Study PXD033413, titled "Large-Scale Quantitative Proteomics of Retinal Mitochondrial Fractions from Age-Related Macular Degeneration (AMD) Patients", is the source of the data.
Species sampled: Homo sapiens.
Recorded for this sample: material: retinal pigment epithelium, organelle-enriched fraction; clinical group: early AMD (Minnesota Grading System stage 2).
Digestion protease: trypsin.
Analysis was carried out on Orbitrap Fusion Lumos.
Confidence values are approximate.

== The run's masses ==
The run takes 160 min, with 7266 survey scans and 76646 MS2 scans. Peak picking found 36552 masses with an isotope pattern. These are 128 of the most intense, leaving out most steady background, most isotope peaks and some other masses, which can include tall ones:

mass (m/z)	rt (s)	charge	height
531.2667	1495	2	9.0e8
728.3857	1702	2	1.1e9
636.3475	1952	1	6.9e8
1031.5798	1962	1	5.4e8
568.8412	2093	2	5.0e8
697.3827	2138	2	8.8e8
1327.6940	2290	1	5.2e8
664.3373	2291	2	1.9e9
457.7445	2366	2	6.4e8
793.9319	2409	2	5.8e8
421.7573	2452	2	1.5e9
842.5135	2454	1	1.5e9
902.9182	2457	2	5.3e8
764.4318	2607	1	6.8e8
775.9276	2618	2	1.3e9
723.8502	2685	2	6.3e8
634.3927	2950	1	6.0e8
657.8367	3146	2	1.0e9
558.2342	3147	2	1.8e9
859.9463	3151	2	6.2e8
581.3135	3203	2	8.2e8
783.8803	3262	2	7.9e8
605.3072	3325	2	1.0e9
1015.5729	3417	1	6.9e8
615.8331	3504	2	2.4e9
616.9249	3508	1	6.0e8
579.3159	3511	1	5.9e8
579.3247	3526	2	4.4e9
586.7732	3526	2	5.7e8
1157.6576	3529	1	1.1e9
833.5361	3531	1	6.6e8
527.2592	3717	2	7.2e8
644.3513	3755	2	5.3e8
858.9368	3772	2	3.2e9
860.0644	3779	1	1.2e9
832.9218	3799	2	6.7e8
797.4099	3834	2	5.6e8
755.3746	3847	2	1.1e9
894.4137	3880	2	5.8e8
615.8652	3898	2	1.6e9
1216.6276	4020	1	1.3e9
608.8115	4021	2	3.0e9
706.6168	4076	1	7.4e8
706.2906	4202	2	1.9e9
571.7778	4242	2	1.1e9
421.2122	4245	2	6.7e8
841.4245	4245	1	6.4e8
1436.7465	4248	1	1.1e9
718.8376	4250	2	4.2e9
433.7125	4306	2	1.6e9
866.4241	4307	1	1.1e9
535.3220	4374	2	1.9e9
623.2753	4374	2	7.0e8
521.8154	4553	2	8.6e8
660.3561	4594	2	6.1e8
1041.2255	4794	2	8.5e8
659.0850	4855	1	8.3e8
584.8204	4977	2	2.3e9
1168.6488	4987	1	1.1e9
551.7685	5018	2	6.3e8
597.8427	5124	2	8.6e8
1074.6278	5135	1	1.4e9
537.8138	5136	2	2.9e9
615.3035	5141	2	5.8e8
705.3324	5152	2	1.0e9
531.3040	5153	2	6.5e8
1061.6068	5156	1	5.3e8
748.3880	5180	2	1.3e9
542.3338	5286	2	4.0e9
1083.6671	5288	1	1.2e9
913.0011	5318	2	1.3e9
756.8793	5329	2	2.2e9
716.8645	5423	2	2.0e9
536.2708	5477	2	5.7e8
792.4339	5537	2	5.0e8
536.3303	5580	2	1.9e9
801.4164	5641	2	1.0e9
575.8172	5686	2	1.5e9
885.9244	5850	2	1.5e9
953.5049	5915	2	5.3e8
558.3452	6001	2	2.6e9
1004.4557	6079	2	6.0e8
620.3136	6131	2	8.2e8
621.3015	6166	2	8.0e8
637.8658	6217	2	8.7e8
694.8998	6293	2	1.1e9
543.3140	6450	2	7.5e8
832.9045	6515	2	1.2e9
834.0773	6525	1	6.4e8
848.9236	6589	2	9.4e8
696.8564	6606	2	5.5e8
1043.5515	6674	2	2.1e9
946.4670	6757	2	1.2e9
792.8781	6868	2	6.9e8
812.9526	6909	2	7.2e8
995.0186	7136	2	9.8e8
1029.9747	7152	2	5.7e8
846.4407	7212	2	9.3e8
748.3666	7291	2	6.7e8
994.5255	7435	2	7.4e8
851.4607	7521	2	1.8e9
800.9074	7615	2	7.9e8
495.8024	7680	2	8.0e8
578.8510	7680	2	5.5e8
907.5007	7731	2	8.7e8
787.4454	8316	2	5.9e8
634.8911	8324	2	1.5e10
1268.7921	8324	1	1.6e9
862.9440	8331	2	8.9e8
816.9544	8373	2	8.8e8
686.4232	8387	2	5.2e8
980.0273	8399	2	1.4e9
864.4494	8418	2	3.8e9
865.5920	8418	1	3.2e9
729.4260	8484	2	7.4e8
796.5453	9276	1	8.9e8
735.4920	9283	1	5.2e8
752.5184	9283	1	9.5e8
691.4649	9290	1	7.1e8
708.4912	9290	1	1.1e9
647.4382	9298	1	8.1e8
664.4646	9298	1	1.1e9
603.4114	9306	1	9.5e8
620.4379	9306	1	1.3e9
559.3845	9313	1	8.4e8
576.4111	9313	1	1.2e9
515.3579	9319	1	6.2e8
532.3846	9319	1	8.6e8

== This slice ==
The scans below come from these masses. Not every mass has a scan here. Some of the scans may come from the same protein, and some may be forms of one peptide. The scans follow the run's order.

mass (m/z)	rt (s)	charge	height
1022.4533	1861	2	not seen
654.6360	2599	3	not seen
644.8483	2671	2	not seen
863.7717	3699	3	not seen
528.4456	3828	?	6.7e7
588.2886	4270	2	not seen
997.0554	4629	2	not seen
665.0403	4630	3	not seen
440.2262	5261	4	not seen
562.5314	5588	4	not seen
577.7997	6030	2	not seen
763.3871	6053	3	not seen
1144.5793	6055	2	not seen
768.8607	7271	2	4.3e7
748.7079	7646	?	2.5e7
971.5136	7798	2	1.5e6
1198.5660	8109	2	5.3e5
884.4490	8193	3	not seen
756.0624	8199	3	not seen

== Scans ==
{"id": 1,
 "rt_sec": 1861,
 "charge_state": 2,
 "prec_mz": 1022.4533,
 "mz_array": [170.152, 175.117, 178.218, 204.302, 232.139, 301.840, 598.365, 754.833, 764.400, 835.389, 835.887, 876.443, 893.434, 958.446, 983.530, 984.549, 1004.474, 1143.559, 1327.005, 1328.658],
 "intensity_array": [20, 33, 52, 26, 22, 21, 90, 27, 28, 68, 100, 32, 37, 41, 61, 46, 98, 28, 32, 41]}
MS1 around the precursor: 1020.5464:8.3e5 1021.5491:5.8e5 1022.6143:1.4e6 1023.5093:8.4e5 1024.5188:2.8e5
Interpretation: VC[Carbamidomethyl]DPEDGQC[Carbamidomethyl]PC[Carbamidomethyl]KPGVIGR [probable]
Peak annotations: 175.117: y1, 232.139: y2, 598.365: y6, 983.530: y9, 1143.559: y10, 1328.658: y12, 835.389: y15++, 835.887: y15++ isotope

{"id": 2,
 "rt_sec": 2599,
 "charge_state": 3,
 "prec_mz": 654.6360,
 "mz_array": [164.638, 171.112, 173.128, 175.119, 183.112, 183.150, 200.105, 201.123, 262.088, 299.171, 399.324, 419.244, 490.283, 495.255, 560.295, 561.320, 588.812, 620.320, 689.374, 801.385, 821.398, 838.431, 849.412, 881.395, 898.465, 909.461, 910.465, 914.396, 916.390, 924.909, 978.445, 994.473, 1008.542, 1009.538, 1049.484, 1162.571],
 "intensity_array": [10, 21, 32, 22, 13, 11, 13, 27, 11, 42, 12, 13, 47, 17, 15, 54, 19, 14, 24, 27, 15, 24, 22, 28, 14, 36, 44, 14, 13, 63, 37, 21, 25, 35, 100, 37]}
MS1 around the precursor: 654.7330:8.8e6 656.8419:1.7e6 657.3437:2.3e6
Interpretation: LSC[Carbamidomethyl]TSNHLAEC[Carbamidomethyl]QAAMLR [confident]
Peak annotations: 175.119: y1, 419.244: y3, 490.283: y4, 561.320: y5, 689.374: y6, 849.412: y7, 978.445: y8, 1049.484: y9, 1162.571: y10, 801.385: y14++, 881.395: y15++, 924.909: y16++, 201.123: b2, 916.390: y16-NH3++, 183.112: b2-H2O, 173.128: a2, 200.105: internal QA, 262.088: internal C[Carbamidomethyl]T
Probably mixed in: VAQVAEITYGQK, charge 2, m/z 653.85; its peaks: 171.112: b2, 299.171: b3, 495.255: y4, 838.431: y7, 1008.542: y9

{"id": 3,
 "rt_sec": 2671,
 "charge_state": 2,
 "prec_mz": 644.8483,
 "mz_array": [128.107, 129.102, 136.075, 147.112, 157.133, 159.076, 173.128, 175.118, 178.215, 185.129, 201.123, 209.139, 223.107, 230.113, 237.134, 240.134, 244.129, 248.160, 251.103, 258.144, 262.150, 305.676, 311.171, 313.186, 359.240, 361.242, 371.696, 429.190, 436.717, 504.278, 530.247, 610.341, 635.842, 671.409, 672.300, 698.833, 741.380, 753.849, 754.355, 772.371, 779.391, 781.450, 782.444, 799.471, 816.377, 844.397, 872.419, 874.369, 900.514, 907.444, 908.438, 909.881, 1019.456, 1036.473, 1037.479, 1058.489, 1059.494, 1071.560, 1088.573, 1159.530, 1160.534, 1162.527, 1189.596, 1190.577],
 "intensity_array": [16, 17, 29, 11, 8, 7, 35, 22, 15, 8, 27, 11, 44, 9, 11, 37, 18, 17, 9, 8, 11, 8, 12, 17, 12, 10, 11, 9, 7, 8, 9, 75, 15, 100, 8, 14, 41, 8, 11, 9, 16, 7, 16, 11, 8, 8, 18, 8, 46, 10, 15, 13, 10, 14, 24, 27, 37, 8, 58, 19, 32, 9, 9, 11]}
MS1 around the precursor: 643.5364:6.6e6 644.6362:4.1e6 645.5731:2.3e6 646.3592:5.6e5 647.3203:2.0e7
Interpretation: VTGMTQPNVLTK [confident]
Peak annotations: 147.112: y1, 248.160: y2, 361.242: y3, 671.409: y6, 799.471: y7, 900.514: y8, 1088.573: y10, 201.123: b2, 258.144: b3, 129.102: y1-H2O, 781.450: y7-H2O, 782.444: y7-NH3, 1071.560: y10-NH3, 240.134: b3-H2O, 173.128: a2, 635.842: p-H2O++, 311.171: internal PNV
Probably mixed in: SGVYQHVTGEMMGGHAIR, charge 3, m/z 643.97; its peaks: 175.118: y1, 244.129: b3, 359.240: y3, 610.341: y6, 741.380: y7, 872.419: b8, 1058.489: b10, 1159.530: y11

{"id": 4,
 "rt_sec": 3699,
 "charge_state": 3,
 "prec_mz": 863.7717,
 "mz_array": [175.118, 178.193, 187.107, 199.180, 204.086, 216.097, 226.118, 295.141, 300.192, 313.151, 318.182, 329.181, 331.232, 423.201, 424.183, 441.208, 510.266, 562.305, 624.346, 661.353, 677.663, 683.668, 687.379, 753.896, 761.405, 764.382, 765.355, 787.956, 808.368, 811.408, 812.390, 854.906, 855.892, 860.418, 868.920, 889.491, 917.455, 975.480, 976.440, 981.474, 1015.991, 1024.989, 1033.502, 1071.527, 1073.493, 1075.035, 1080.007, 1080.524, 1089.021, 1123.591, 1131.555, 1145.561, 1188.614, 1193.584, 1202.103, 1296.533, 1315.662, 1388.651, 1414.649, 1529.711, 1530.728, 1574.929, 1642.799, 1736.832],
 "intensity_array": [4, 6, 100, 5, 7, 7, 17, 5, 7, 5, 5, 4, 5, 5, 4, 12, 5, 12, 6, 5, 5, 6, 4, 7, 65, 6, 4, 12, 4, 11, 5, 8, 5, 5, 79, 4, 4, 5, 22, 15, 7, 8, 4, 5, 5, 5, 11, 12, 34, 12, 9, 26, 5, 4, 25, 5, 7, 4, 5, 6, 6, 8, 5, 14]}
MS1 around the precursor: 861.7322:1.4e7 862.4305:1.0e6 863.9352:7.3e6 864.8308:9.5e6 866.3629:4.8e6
Interpretation: GLARPEHPPPAPTGQDDPQSQLLPA [confident]
Peak annotations: 187.107: y2, 300.192: y3, 624.346: b6, 761.405: b7, 1123.591: b11, 562.305: b11++, 661.353: b13++, 753.896: b15++, 811.408: b16++, 1736.832: b17, 868.920: b17++, 917.455: b18++, 981.474: b19++, 1024.989: b20++, 1089.021: b21++, 1145.561: b22++, 1202.103: b23++, 1193.584: y11-H2O, 1015.991: b20-H2O++, 1080.007: b21-H2O++, 216.097: internal QS, 226.118: internal PQ, 295.141: internal PQS-H2O, 313.151: internal PQS, 329.181: internal SQL, 441.208: internal PQSQ

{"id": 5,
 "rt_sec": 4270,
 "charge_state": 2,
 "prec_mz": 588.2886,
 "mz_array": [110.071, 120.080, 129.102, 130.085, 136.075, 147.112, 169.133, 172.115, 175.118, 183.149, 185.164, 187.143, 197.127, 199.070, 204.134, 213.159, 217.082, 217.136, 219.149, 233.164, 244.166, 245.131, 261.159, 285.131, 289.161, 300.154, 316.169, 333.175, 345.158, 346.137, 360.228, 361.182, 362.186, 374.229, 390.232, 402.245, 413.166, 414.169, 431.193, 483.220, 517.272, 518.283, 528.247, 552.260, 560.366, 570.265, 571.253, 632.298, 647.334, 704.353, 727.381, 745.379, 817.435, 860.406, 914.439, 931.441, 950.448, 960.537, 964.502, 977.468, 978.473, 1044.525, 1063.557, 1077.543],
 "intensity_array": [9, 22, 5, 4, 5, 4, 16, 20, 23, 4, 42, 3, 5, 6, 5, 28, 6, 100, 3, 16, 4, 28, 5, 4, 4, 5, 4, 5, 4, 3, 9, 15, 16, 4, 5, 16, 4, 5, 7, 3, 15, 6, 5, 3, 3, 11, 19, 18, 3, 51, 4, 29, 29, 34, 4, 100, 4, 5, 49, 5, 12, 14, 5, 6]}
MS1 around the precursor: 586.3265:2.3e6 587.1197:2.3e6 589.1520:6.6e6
Interpretation: MLADLDDLNR [confident]
Peak annotations: 175.118: y1, 289.161: y2, 402.245: y3, 517.272: y4, 632.298: y5, 745.379: y6, 860.406: y7, 931.441: y8, 1044.525: y9, 245.131: b2, 316.169: b3, 431.193: b4, 727.381: y6-H2O, 217.136: a2, 300.154: internal LAD
Probably mixed in: LVFLGEQSVGK, charge 2, m/z 588.83; its peaks: 147.112: y1, 204.134: y2, 213.159: b2, 360.228: b3, 390.232: y4, 647.334: y6, 704.353: y7, 817.435: y8, 964.502: y9

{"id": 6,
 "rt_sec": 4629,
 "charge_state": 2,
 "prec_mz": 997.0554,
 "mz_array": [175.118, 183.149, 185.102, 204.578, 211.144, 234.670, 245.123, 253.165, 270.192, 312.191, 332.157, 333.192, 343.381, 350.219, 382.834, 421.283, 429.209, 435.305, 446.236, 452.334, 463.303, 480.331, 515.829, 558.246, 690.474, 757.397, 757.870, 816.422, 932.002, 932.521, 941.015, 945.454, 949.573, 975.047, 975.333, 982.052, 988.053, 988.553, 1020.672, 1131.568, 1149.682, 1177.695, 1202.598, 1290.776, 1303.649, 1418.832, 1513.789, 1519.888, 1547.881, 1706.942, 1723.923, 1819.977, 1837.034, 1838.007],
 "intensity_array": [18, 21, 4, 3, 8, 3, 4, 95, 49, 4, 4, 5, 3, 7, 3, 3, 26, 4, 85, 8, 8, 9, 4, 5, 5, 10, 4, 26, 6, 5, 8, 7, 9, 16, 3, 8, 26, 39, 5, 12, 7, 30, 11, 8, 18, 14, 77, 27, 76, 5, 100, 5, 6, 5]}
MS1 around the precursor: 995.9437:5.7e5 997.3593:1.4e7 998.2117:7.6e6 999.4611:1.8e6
Interpretation: LRPIPITASVEIQEPSSR [confident]
Peak annotations: 175.118: y1, 446.236: y4, 816.422: y7, 945.454: y8, 1131.568: y10, 1202.598: y11, 1303.649: y12, 1513.789: y14, 757.397: y14++, 1723.923: y16, 270.192: b2, 480.331: b4, 690.474: b6, 949.573: b9, 1177.695: b11, 1290.776: b12, 1418.832: b13, 1547.881: b14, 245.123: y2-NH3, 332.157: y3-NH3, 429.209: y4-NH3, 558.246: y5-NH3, 932.002: y17-NH3++, 253.165: b2-NH3, 350.219: b3-NH3, 463.303: b4-NH3, 515.829: b10-H2O++, 452.334: a4, 1519.888: a14, 988.053: p-H2O++, 988.553: p-NH3++, 183.149: internal PI-CO, 211.144: internal PI, 312.191: internal PIT, 421.283: internal PIPI

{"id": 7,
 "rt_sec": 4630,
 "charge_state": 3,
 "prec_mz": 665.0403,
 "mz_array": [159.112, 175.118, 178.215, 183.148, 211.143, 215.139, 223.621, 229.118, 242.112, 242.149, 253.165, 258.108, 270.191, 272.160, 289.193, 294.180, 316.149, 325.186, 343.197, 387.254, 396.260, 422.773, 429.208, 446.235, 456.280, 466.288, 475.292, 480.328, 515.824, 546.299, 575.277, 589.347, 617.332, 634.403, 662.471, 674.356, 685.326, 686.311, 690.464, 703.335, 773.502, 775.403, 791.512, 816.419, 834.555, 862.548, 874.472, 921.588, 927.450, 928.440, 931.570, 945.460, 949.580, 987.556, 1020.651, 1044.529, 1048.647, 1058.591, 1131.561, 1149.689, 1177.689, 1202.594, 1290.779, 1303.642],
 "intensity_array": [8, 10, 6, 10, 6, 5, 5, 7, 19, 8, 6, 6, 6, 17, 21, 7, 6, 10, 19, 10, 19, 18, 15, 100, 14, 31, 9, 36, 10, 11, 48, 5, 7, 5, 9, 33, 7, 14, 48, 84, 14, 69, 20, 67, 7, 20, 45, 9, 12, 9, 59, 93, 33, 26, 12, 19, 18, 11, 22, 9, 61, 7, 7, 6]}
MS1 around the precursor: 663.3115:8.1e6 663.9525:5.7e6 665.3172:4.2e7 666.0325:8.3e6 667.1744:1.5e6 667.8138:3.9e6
Same neutral mass as scan 6, at another charge and at about the same time. The peaks in common include that scan's b12, y1, y4, y7, y8, y10, y11 and y12.
Interpretation: LRPIPITASVEIQEPSSR [confident]
Peak annotations: 175.118: y1, 446.235: y4, 223.621: y4++, 575.277: y5, 703.335: y6, 816.419: y7, 945.460: y8, 1044.529: y9, 1131.561: y10, 1202.594: y11, 1303.642: y12, 270.191: b2, 480.328: b4, 289.193: b5++, 690.464: b6, 791.512: b7, 396.260: b7++, 862.548: b8, 949.580: b9, 475.292: b9++, 1048.647: b10, 1177.689: b11, 589.347: b11++, 1290.779: b12, 429.208: y4-NH3, 685.326: y6-H2O, 686.311: y6-NH3, 927.450: y8-H2O, 928.440: y8-NH3, 253.165: b2-NH3, 773.502: b7-H2O, 387.254: b7-H2O++, 422.773: b8-H2O++, 931.570: b9-H2O, 466.288: b9-H2O++, 515.824: b10-H2O++, 662.471: a6, 834.555: a8, 921.588: a9, 1020.651: a10, 1149.689: a11, 183.148: internal PI-CO, 211.143: internal PI, 215.139: internal IT, 229.118: internal VE, 242.149: internal IQ, 258.108: internal QE, 316.149: internal SVE

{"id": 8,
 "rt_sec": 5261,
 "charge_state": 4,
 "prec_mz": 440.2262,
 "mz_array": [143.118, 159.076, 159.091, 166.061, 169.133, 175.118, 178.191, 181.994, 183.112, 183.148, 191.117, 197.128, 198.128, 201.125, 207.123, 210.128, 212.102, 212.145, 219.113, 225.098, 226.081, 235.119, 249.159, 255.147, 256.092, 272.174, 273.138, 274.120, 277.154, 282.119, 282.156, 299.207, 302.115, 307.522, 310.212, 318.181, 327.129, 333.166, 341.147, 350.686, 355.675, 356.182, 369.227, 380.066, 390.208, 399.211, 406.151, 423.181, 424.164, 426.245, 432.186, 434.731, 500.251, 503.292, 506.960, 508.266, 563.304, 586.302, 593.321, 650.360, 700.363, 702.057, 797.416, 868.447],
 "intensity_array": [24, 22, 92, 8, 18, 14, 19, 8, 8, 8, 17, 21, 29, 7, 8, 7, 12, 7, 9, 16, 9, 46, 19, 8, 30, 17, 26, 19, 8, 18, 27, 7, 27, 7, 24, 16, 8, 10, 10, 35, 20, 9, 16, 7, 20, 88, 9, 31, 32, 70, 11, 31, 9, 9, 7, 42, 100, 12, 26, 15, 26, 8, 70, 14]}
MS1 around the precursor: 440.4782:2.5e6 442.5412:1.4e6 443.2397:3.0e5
Interpretation: SADWLGLFAPHHGPPR [confident]
Peak annotations: 175.118: y1, 272.174: y2, 369.227: y3, 426.245: y4, 563.304: y5, 282.156: y5++, 700.363: y6, 350.686: y6++, 797.416: y7, 399.211: y7++, 868.447: y8, 434.731: y8++, 508.266: y9++, 593.321: y11++, 159.076: b2, 255.147: y2-NH3, 256.092: b3-H2O, 191.117: internal FA-CO, 207.123: internal PH-CO, 219.113: internal FA, 235.119: internal PH, 274.120: internal DW-CO, 302.115: internal DW, 318.181: internal GLF, 159.091: imm W

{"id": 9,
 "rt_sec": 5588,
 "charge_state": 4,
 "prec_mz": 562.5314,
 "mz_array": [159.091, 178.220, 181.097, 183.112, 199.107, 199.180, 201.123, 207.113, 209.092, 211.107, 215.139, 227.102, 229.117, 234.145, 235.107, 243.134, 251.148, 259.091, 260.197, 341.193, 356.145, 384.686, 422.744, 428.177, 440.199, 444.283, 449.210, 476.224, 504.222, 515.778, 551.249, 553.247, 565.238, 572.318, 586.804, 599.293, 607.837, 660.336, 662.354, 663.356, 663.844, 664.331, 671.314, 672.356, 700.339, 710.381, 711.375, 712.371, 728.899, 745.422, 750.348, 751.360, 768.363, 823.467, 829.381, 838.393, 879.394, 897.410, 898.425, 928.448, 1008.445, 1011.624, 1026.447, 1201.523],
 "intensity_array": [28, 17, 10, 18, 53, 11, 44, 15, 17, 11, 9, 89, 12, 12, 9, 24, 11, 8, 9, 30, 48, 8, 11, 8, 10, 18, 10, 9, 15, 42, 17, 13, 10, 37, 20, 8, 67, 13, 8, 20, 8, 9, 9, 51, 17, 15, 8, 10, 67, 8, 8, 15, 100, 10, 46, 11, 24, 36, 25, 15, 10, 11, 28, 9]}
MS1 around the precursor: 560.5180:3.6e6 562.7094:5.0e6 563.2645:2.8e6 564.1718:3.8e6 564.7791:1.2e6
Interpretation: EPS[Dehydrated]AHPVEVFSFDLHEPLSK [possible]; or EPSAHPVE[Dehydrated]VFSFDLHEPLSK [unlikely]; or E[Dehydrated]PSAHPVEVFSFDLHEPLSK [unlikely]
Peak annotations (top candidate): 234.145: y2, 444.283: y4, 710.381: y6, 823.467: y7, 586.804: y10++, 660.336: y11++, 227.102: b2, 504.222: b5, 700.339: b7, 829.381: b8, 928.448: b9, 209.092: b2-H2O, 199.107: a2, 476.224: a5

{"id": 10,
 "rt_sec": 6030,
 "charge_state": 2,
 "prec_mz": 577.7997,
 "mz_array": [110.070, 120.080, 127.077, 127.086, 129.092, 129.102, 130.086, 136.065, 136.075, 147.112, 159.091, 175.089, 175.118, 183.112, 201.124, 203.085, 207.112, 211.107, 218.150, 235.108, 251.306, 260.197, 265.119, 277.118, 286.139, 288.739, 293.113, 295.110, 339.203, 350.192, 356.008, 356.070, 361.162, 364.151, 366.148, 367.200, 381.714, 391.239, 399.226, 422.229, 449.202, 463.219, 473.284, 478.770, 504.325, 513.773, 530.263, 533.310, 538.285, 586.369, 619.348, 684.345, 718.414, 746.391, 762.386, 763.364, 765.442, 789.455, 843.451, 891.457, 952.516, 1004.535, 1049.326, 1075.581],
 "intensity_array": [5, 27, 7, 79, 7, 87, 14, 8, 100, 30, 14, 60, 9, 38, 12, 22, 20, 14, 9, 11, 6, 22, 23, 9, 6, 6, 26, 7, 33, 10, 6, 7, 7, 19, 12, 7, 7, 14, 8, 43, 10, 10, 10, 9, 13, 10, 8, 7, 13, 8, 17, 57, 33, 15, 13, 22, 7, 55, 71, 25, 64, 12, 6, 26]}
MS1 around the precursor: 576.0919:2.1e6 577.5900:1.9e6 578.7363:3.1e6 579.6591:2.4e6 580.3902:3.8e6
Interpretation: AMYAVDLMLK [confident]
Peak annotations: 147.112: y1, 260.197: y2, 391.239: y3, 504.325: y4, 619.348: y5, 718.414: y6, 789.455: y7, 952.516: y8, 203.085: b2, 366.148: b3, 129.102: y1-H2O, 130.086: y1-NH3, 175.089: a2, 286.139: internal AVD, 399.226: internal AVDL, 449.202: internal YAVD, 136.075: imm Y

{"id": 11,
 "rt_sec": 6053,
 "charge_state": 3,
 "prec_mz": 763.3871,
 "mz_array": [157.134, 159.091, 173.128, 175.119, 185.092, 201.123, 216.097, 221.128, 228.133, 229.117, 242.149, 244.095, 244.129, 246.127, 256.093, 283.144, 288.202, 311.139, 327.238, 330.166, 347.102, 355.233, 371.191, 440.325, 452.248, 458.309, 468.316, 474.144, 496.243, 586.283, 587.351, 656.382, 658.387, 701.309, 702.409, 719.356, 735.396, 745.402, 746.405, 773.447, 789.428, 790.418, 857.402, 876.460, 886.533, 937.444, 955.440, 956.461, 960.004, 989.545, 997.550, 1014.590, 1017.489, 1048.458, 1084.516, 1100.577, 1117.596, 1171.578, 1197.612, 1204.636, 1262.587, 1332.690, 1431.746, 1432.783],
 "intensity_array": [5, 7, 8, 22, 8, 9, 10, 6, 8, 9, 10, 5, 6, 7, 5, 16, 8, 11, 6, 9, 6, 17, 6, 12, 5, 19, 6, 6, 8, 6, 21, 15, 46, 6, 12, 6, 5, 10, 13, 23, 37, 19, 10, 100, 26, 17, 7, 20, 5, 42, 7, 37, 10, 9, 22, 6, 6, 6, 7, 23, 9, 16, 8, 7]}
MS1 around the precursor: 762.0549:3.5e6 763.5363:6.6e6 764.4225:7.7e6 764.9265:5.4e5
Interpretation: AALDDQDKVQSQLSMAEAVLR [confident]
Peak annotations: 175.119: y1, 288.202: y2, 458.309: y4, 587.351: y5, 658.387: y6, 789.428: y7, 876.460: y8, 989.545: y9, 1117.596: y10, 1204.636: y11, 1332.690: y12, 1431.746: y13, 371.191: b4, 857.402: b8, 956.461: b9, 1084.516: b10, 586.283: b11++, 1100.577: y10-NH3, 173.128: internal LS-CO, 201.123: internal LS, 216.097: internal QS, 228.133: internal VQ, 229.117: internal LD, 242.149: internal QL, 244.129: internal DK, 474.144: internal DDQD

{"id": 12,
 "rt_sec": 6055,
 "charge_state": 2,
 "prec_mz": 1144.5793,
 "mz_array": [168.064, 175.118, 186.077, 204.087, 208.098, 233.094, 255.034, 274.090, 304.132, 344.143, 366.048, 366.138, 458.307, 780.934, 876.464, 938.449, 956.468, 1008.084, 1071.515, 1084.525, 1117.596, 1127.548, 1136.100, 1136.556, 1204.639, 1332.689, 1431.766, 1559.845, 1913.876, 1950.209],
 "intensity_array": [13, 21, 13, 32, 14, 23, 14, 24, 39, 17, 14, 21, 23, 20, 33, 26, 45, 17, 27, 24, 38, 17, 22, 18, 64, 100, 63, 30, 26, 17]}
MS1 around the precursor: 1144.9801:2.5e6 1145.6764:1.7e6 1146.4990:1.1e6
Same neutral mass as scan 11, in a different charge state and at about the same time. The peaks in common include that scan's b10, y1, y4, y8, y10, y11, y12 and y13.
Interpretation: AALDDQDKVQSQLSMAEAVLR [probable]
Peak annotations: 175.118: y1, 458.307: y4, 876.464: y8, 1117.596: y10, 1204.639: y11, 1332.689: y12, 1431.766: y13, 1559.845: y14, 956.468: b9, 1084.525: b10, 938.449: b9-H2O, 344.143: internal LDD

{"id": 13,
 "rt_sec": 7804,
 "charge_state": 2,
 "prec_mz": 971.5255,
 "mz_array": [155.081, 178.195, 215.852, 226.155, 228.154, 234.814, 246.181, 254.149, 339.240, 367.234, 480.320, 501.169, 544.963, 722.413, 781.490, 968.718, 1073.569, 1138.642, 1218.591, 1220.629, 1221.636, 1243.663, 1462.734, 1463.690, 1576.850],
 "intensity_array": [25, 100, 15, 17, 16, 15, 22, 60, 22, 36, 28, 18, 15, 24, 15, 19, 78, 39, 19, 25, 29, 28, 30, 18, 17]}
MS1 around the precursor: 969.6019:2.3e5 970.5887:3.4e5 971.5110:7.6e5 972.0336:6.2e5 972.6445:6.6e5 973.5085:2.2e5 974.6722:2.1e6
Interpretation: PGVLLNQFPC[Carbamidomethyl]ENLLTVK [probable]
Peak annotations: 246.181: y2, 1073.569: y9, 1220.629: y10, 1462.734: y12, 155.081: b2, 254.149: b3, 367.234: b4, 480.320: b5, 722.413: b7, 226.155: a3, 339.240: a4, 1221.636: y10 isotope

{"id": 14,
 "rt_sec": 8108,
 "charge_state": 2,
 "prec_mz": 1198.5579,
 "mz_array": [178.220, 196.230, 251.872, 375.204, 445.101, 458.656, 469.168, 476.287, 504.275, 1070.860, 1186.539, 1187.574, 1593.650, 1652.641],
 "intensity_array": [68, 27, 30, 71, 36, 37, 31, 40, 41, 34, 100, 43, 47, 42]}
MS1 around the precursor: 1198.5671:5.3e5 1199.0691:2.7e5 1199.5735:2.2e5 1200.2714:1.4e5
Interpretation: GVIYALWDYEPQNDDELPMK [possible]
Peak annotations: 375.204: y3, 1186.539: y10, 1593.650: y13, 504.275: b5, 476.287: a5

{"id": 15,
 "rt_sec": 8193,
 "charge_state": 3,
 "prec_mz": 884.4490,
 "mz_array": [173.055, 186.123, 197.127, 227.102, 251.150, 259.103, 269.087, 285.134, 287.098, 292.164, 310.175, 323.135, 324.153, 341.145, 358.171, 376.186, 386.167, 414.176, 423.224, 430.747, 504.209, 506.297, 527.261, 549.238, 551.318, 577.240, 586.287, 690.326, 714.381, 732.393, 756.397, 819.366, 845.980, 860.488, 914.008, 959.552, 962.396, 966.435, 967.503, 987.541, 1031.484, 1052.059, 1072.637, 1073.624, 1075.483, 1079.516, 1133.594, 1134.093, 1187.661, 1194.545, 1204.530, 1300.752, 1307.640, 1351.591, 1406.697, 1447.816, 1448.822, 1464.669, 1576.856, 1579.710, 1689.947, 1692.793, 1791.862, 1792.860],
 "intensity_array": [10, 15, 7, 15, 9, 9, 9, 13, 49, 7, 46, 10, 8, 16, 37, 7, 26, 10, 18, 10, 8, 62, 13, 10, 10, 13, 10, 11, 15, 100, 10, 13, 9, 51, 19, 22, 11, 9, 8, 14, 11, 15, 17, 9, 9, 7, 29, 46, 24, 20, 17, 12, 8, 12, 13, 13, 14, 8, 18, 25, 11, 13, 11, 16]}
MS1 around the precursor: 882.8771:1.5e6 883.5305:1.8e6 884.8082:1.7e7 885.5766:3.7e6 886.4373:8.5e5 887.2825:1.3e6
Interpretation: GDNVYEFHLEFLDLVKPEPVYK [confident]
Peak annotations: 310.175: y2, 506.297: y4, 732.393: y6, 860.488: y7, 430.747: y7++, 959.552: y8, 1072.637: y9, 1187.661: y10, 1300.752: y11, 1447.816: y12, 1576.856: y13, 1689.947: y14, 914.008: y15++, 987.541: y16++, 1052.059: y17++, 1133.594: y18++, 173.055: b2, 287.098: b3, 386.167: b4, 549.238: b5, 962.396: b8, 1075.483: b9, 1204.530: b10, 1351.591: b11, 1464.669: b12, 1579.710: b13, 1692.793: b14, 1791.862: b15, 292.164: y2-H2O, 714.381: y6-H2O, 269.087: b3-H2O, 259.103: a3, 358.171: a4, 197.127: internal PV, 227.102: internal PE, 251.150: internal HL, 285.134: internal FH, 324.153: internal PEP, 376.186: internal FLD, 414.176: internal EFH, 423.224: internal PEPV, 527.261: internal EFHL, 577.240: internal YEFH, 586.287: internal PEPVY, 1134.093: y18++ isotope, 1448.822: y12 isotope, 1792.860: b15 isotope

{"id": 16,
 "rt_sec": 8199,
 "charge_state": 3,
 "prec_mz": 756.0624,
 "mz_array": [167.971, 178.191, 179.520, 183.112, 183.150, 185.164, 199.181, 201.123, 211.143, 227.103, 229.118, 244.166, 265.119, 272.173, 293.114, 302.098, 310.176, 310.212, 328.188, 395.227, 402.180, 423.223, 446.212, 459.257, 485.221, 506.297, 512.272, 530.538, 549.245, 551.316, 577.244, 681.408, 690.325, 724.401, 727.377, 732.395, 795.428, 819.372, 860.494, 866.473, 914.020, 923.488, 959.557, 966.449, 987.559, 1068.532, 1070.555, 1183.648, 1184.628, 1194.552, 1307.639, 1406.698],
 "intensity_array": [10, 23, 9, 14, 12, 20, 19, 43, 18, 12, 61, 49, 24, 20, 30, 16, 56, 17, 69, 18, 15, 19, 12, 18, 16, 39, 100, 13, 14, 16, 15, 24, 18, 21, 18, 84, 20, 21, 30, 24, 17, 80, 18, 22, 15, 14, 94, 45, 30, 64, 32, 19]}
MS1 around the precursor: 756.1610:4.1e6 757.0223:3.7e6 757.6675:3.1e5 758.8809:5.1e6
Against scan 15, the neutral mass is about 385.16 Da lighter. The peaks in common include that scan's y2, y4, y6, y7, y8, y15++ and y16++. Shifted by that mass: that scan's b8 to 577.244 (b4 here), b9 to 690.325 (b5 here), b10 to 819.372 (b6 here), b11 to 966.449 (b7 here), b13 to 1194.552 (b9 here).
Interpretation: YEFHLEFLDLVKPEPVYK [confident]
Peak annotations: 310.176: y2, 506.297: y4, 732.395: y6, 860.494: y7, 959.557: y8, 724.401: y12++, 914.020: y15++, 987.559: y16++, 293.114: b2, 577.244: b4, 690.325: b5, 819.372: b6, 966.449: b7, 1194.552: b9, 1307.639: b10, 1406.698: b11, 265.119: a2, 549.245: a4, 328.188: internal DLV, 423.223: internal PEPV

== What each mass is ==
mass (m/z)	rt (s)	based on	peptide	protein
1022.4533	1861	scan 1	VC[Carbamidomethyl]DPEDGQC[Carbamidomethyl]PC[Carbamidomethyl]KPGVIGR	CELSR2
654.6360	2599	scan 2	LSC[Carbamidomethyl]TSNHLAEC[Carbamidomethyl]QAAMLR	FYCO1
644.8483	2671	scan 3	VTGMTQPNVLTK	AKAP6
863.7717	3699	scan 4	GLARPEHPPPAPTGQDDPQSQLLPA	TMEM175
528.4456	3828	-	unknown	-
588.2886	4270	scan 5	MLADLDDLNR	FYCO1
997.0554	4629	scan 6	LRPIPITASVEIQEPSSR	ITGA6
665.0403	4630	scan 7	LRPIPITASVEIQEPSSR	ITGA6
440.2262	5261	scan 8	SADWLGLFAPHHGPPR	NUDT19
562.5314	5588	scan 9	EPS[Dehydrated]AHPVEVFSFDLHEPLSK (site uncertain)	TMEM175
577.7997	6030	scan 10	AMYAVDLMLK	TTLL12
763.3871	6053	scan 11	AALDDQDKVQSQLSMAEAVLR	FYCO1
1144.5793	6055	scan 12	AALDDQDKVQSQLSMAEAVLR	FYCO1
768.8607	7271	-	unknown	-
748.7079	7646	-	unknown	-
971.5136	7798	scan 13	PGVLLNQFPC[Carbamidomethyl]ENLLTVK	TTLL12
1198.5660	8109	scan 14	GVIYALWDYEPQNDDELPMK (uncertain)	TP53BP2, if the peptide is right
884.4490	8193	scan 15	GDNVYEFHLEFLDLVKPEPVYK	HACD3
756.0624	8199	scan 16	YEFHLEFLDLVKPEPVYK	HACD3

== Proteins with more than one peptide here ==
- Scans 2, 5, 11 and 12: 3 peptides of FYVE and coiled-coil domain-containing protein 1 (FYCO1, Q9BQS8). These scans cover residues 801-821, 1060-1076 and 1123-1132 of its 1478 residues.
- Scans 4 and 9: 2 peptides of Endosomal/lysosomal proton channel TMEM175 (TMEM175, Q9BSA9). These scans cover residues 239-258 and 478-502 of its 504 residues.
- Scans 10 and 13: 2 peptides of Tubulin--tyrosine ligase-like protein 12 (TTLL12, Q14166). These scans cover residues 352-368 and 579-588 of its 644 residues.
- Scans 15 and 16: 2 peptides of Very-long-chain (3R)-3-hydroxyacyl-CoA dehydratase 3 (HACD3, Q9P035). These scans cover residues 51-72 of its 362 residues.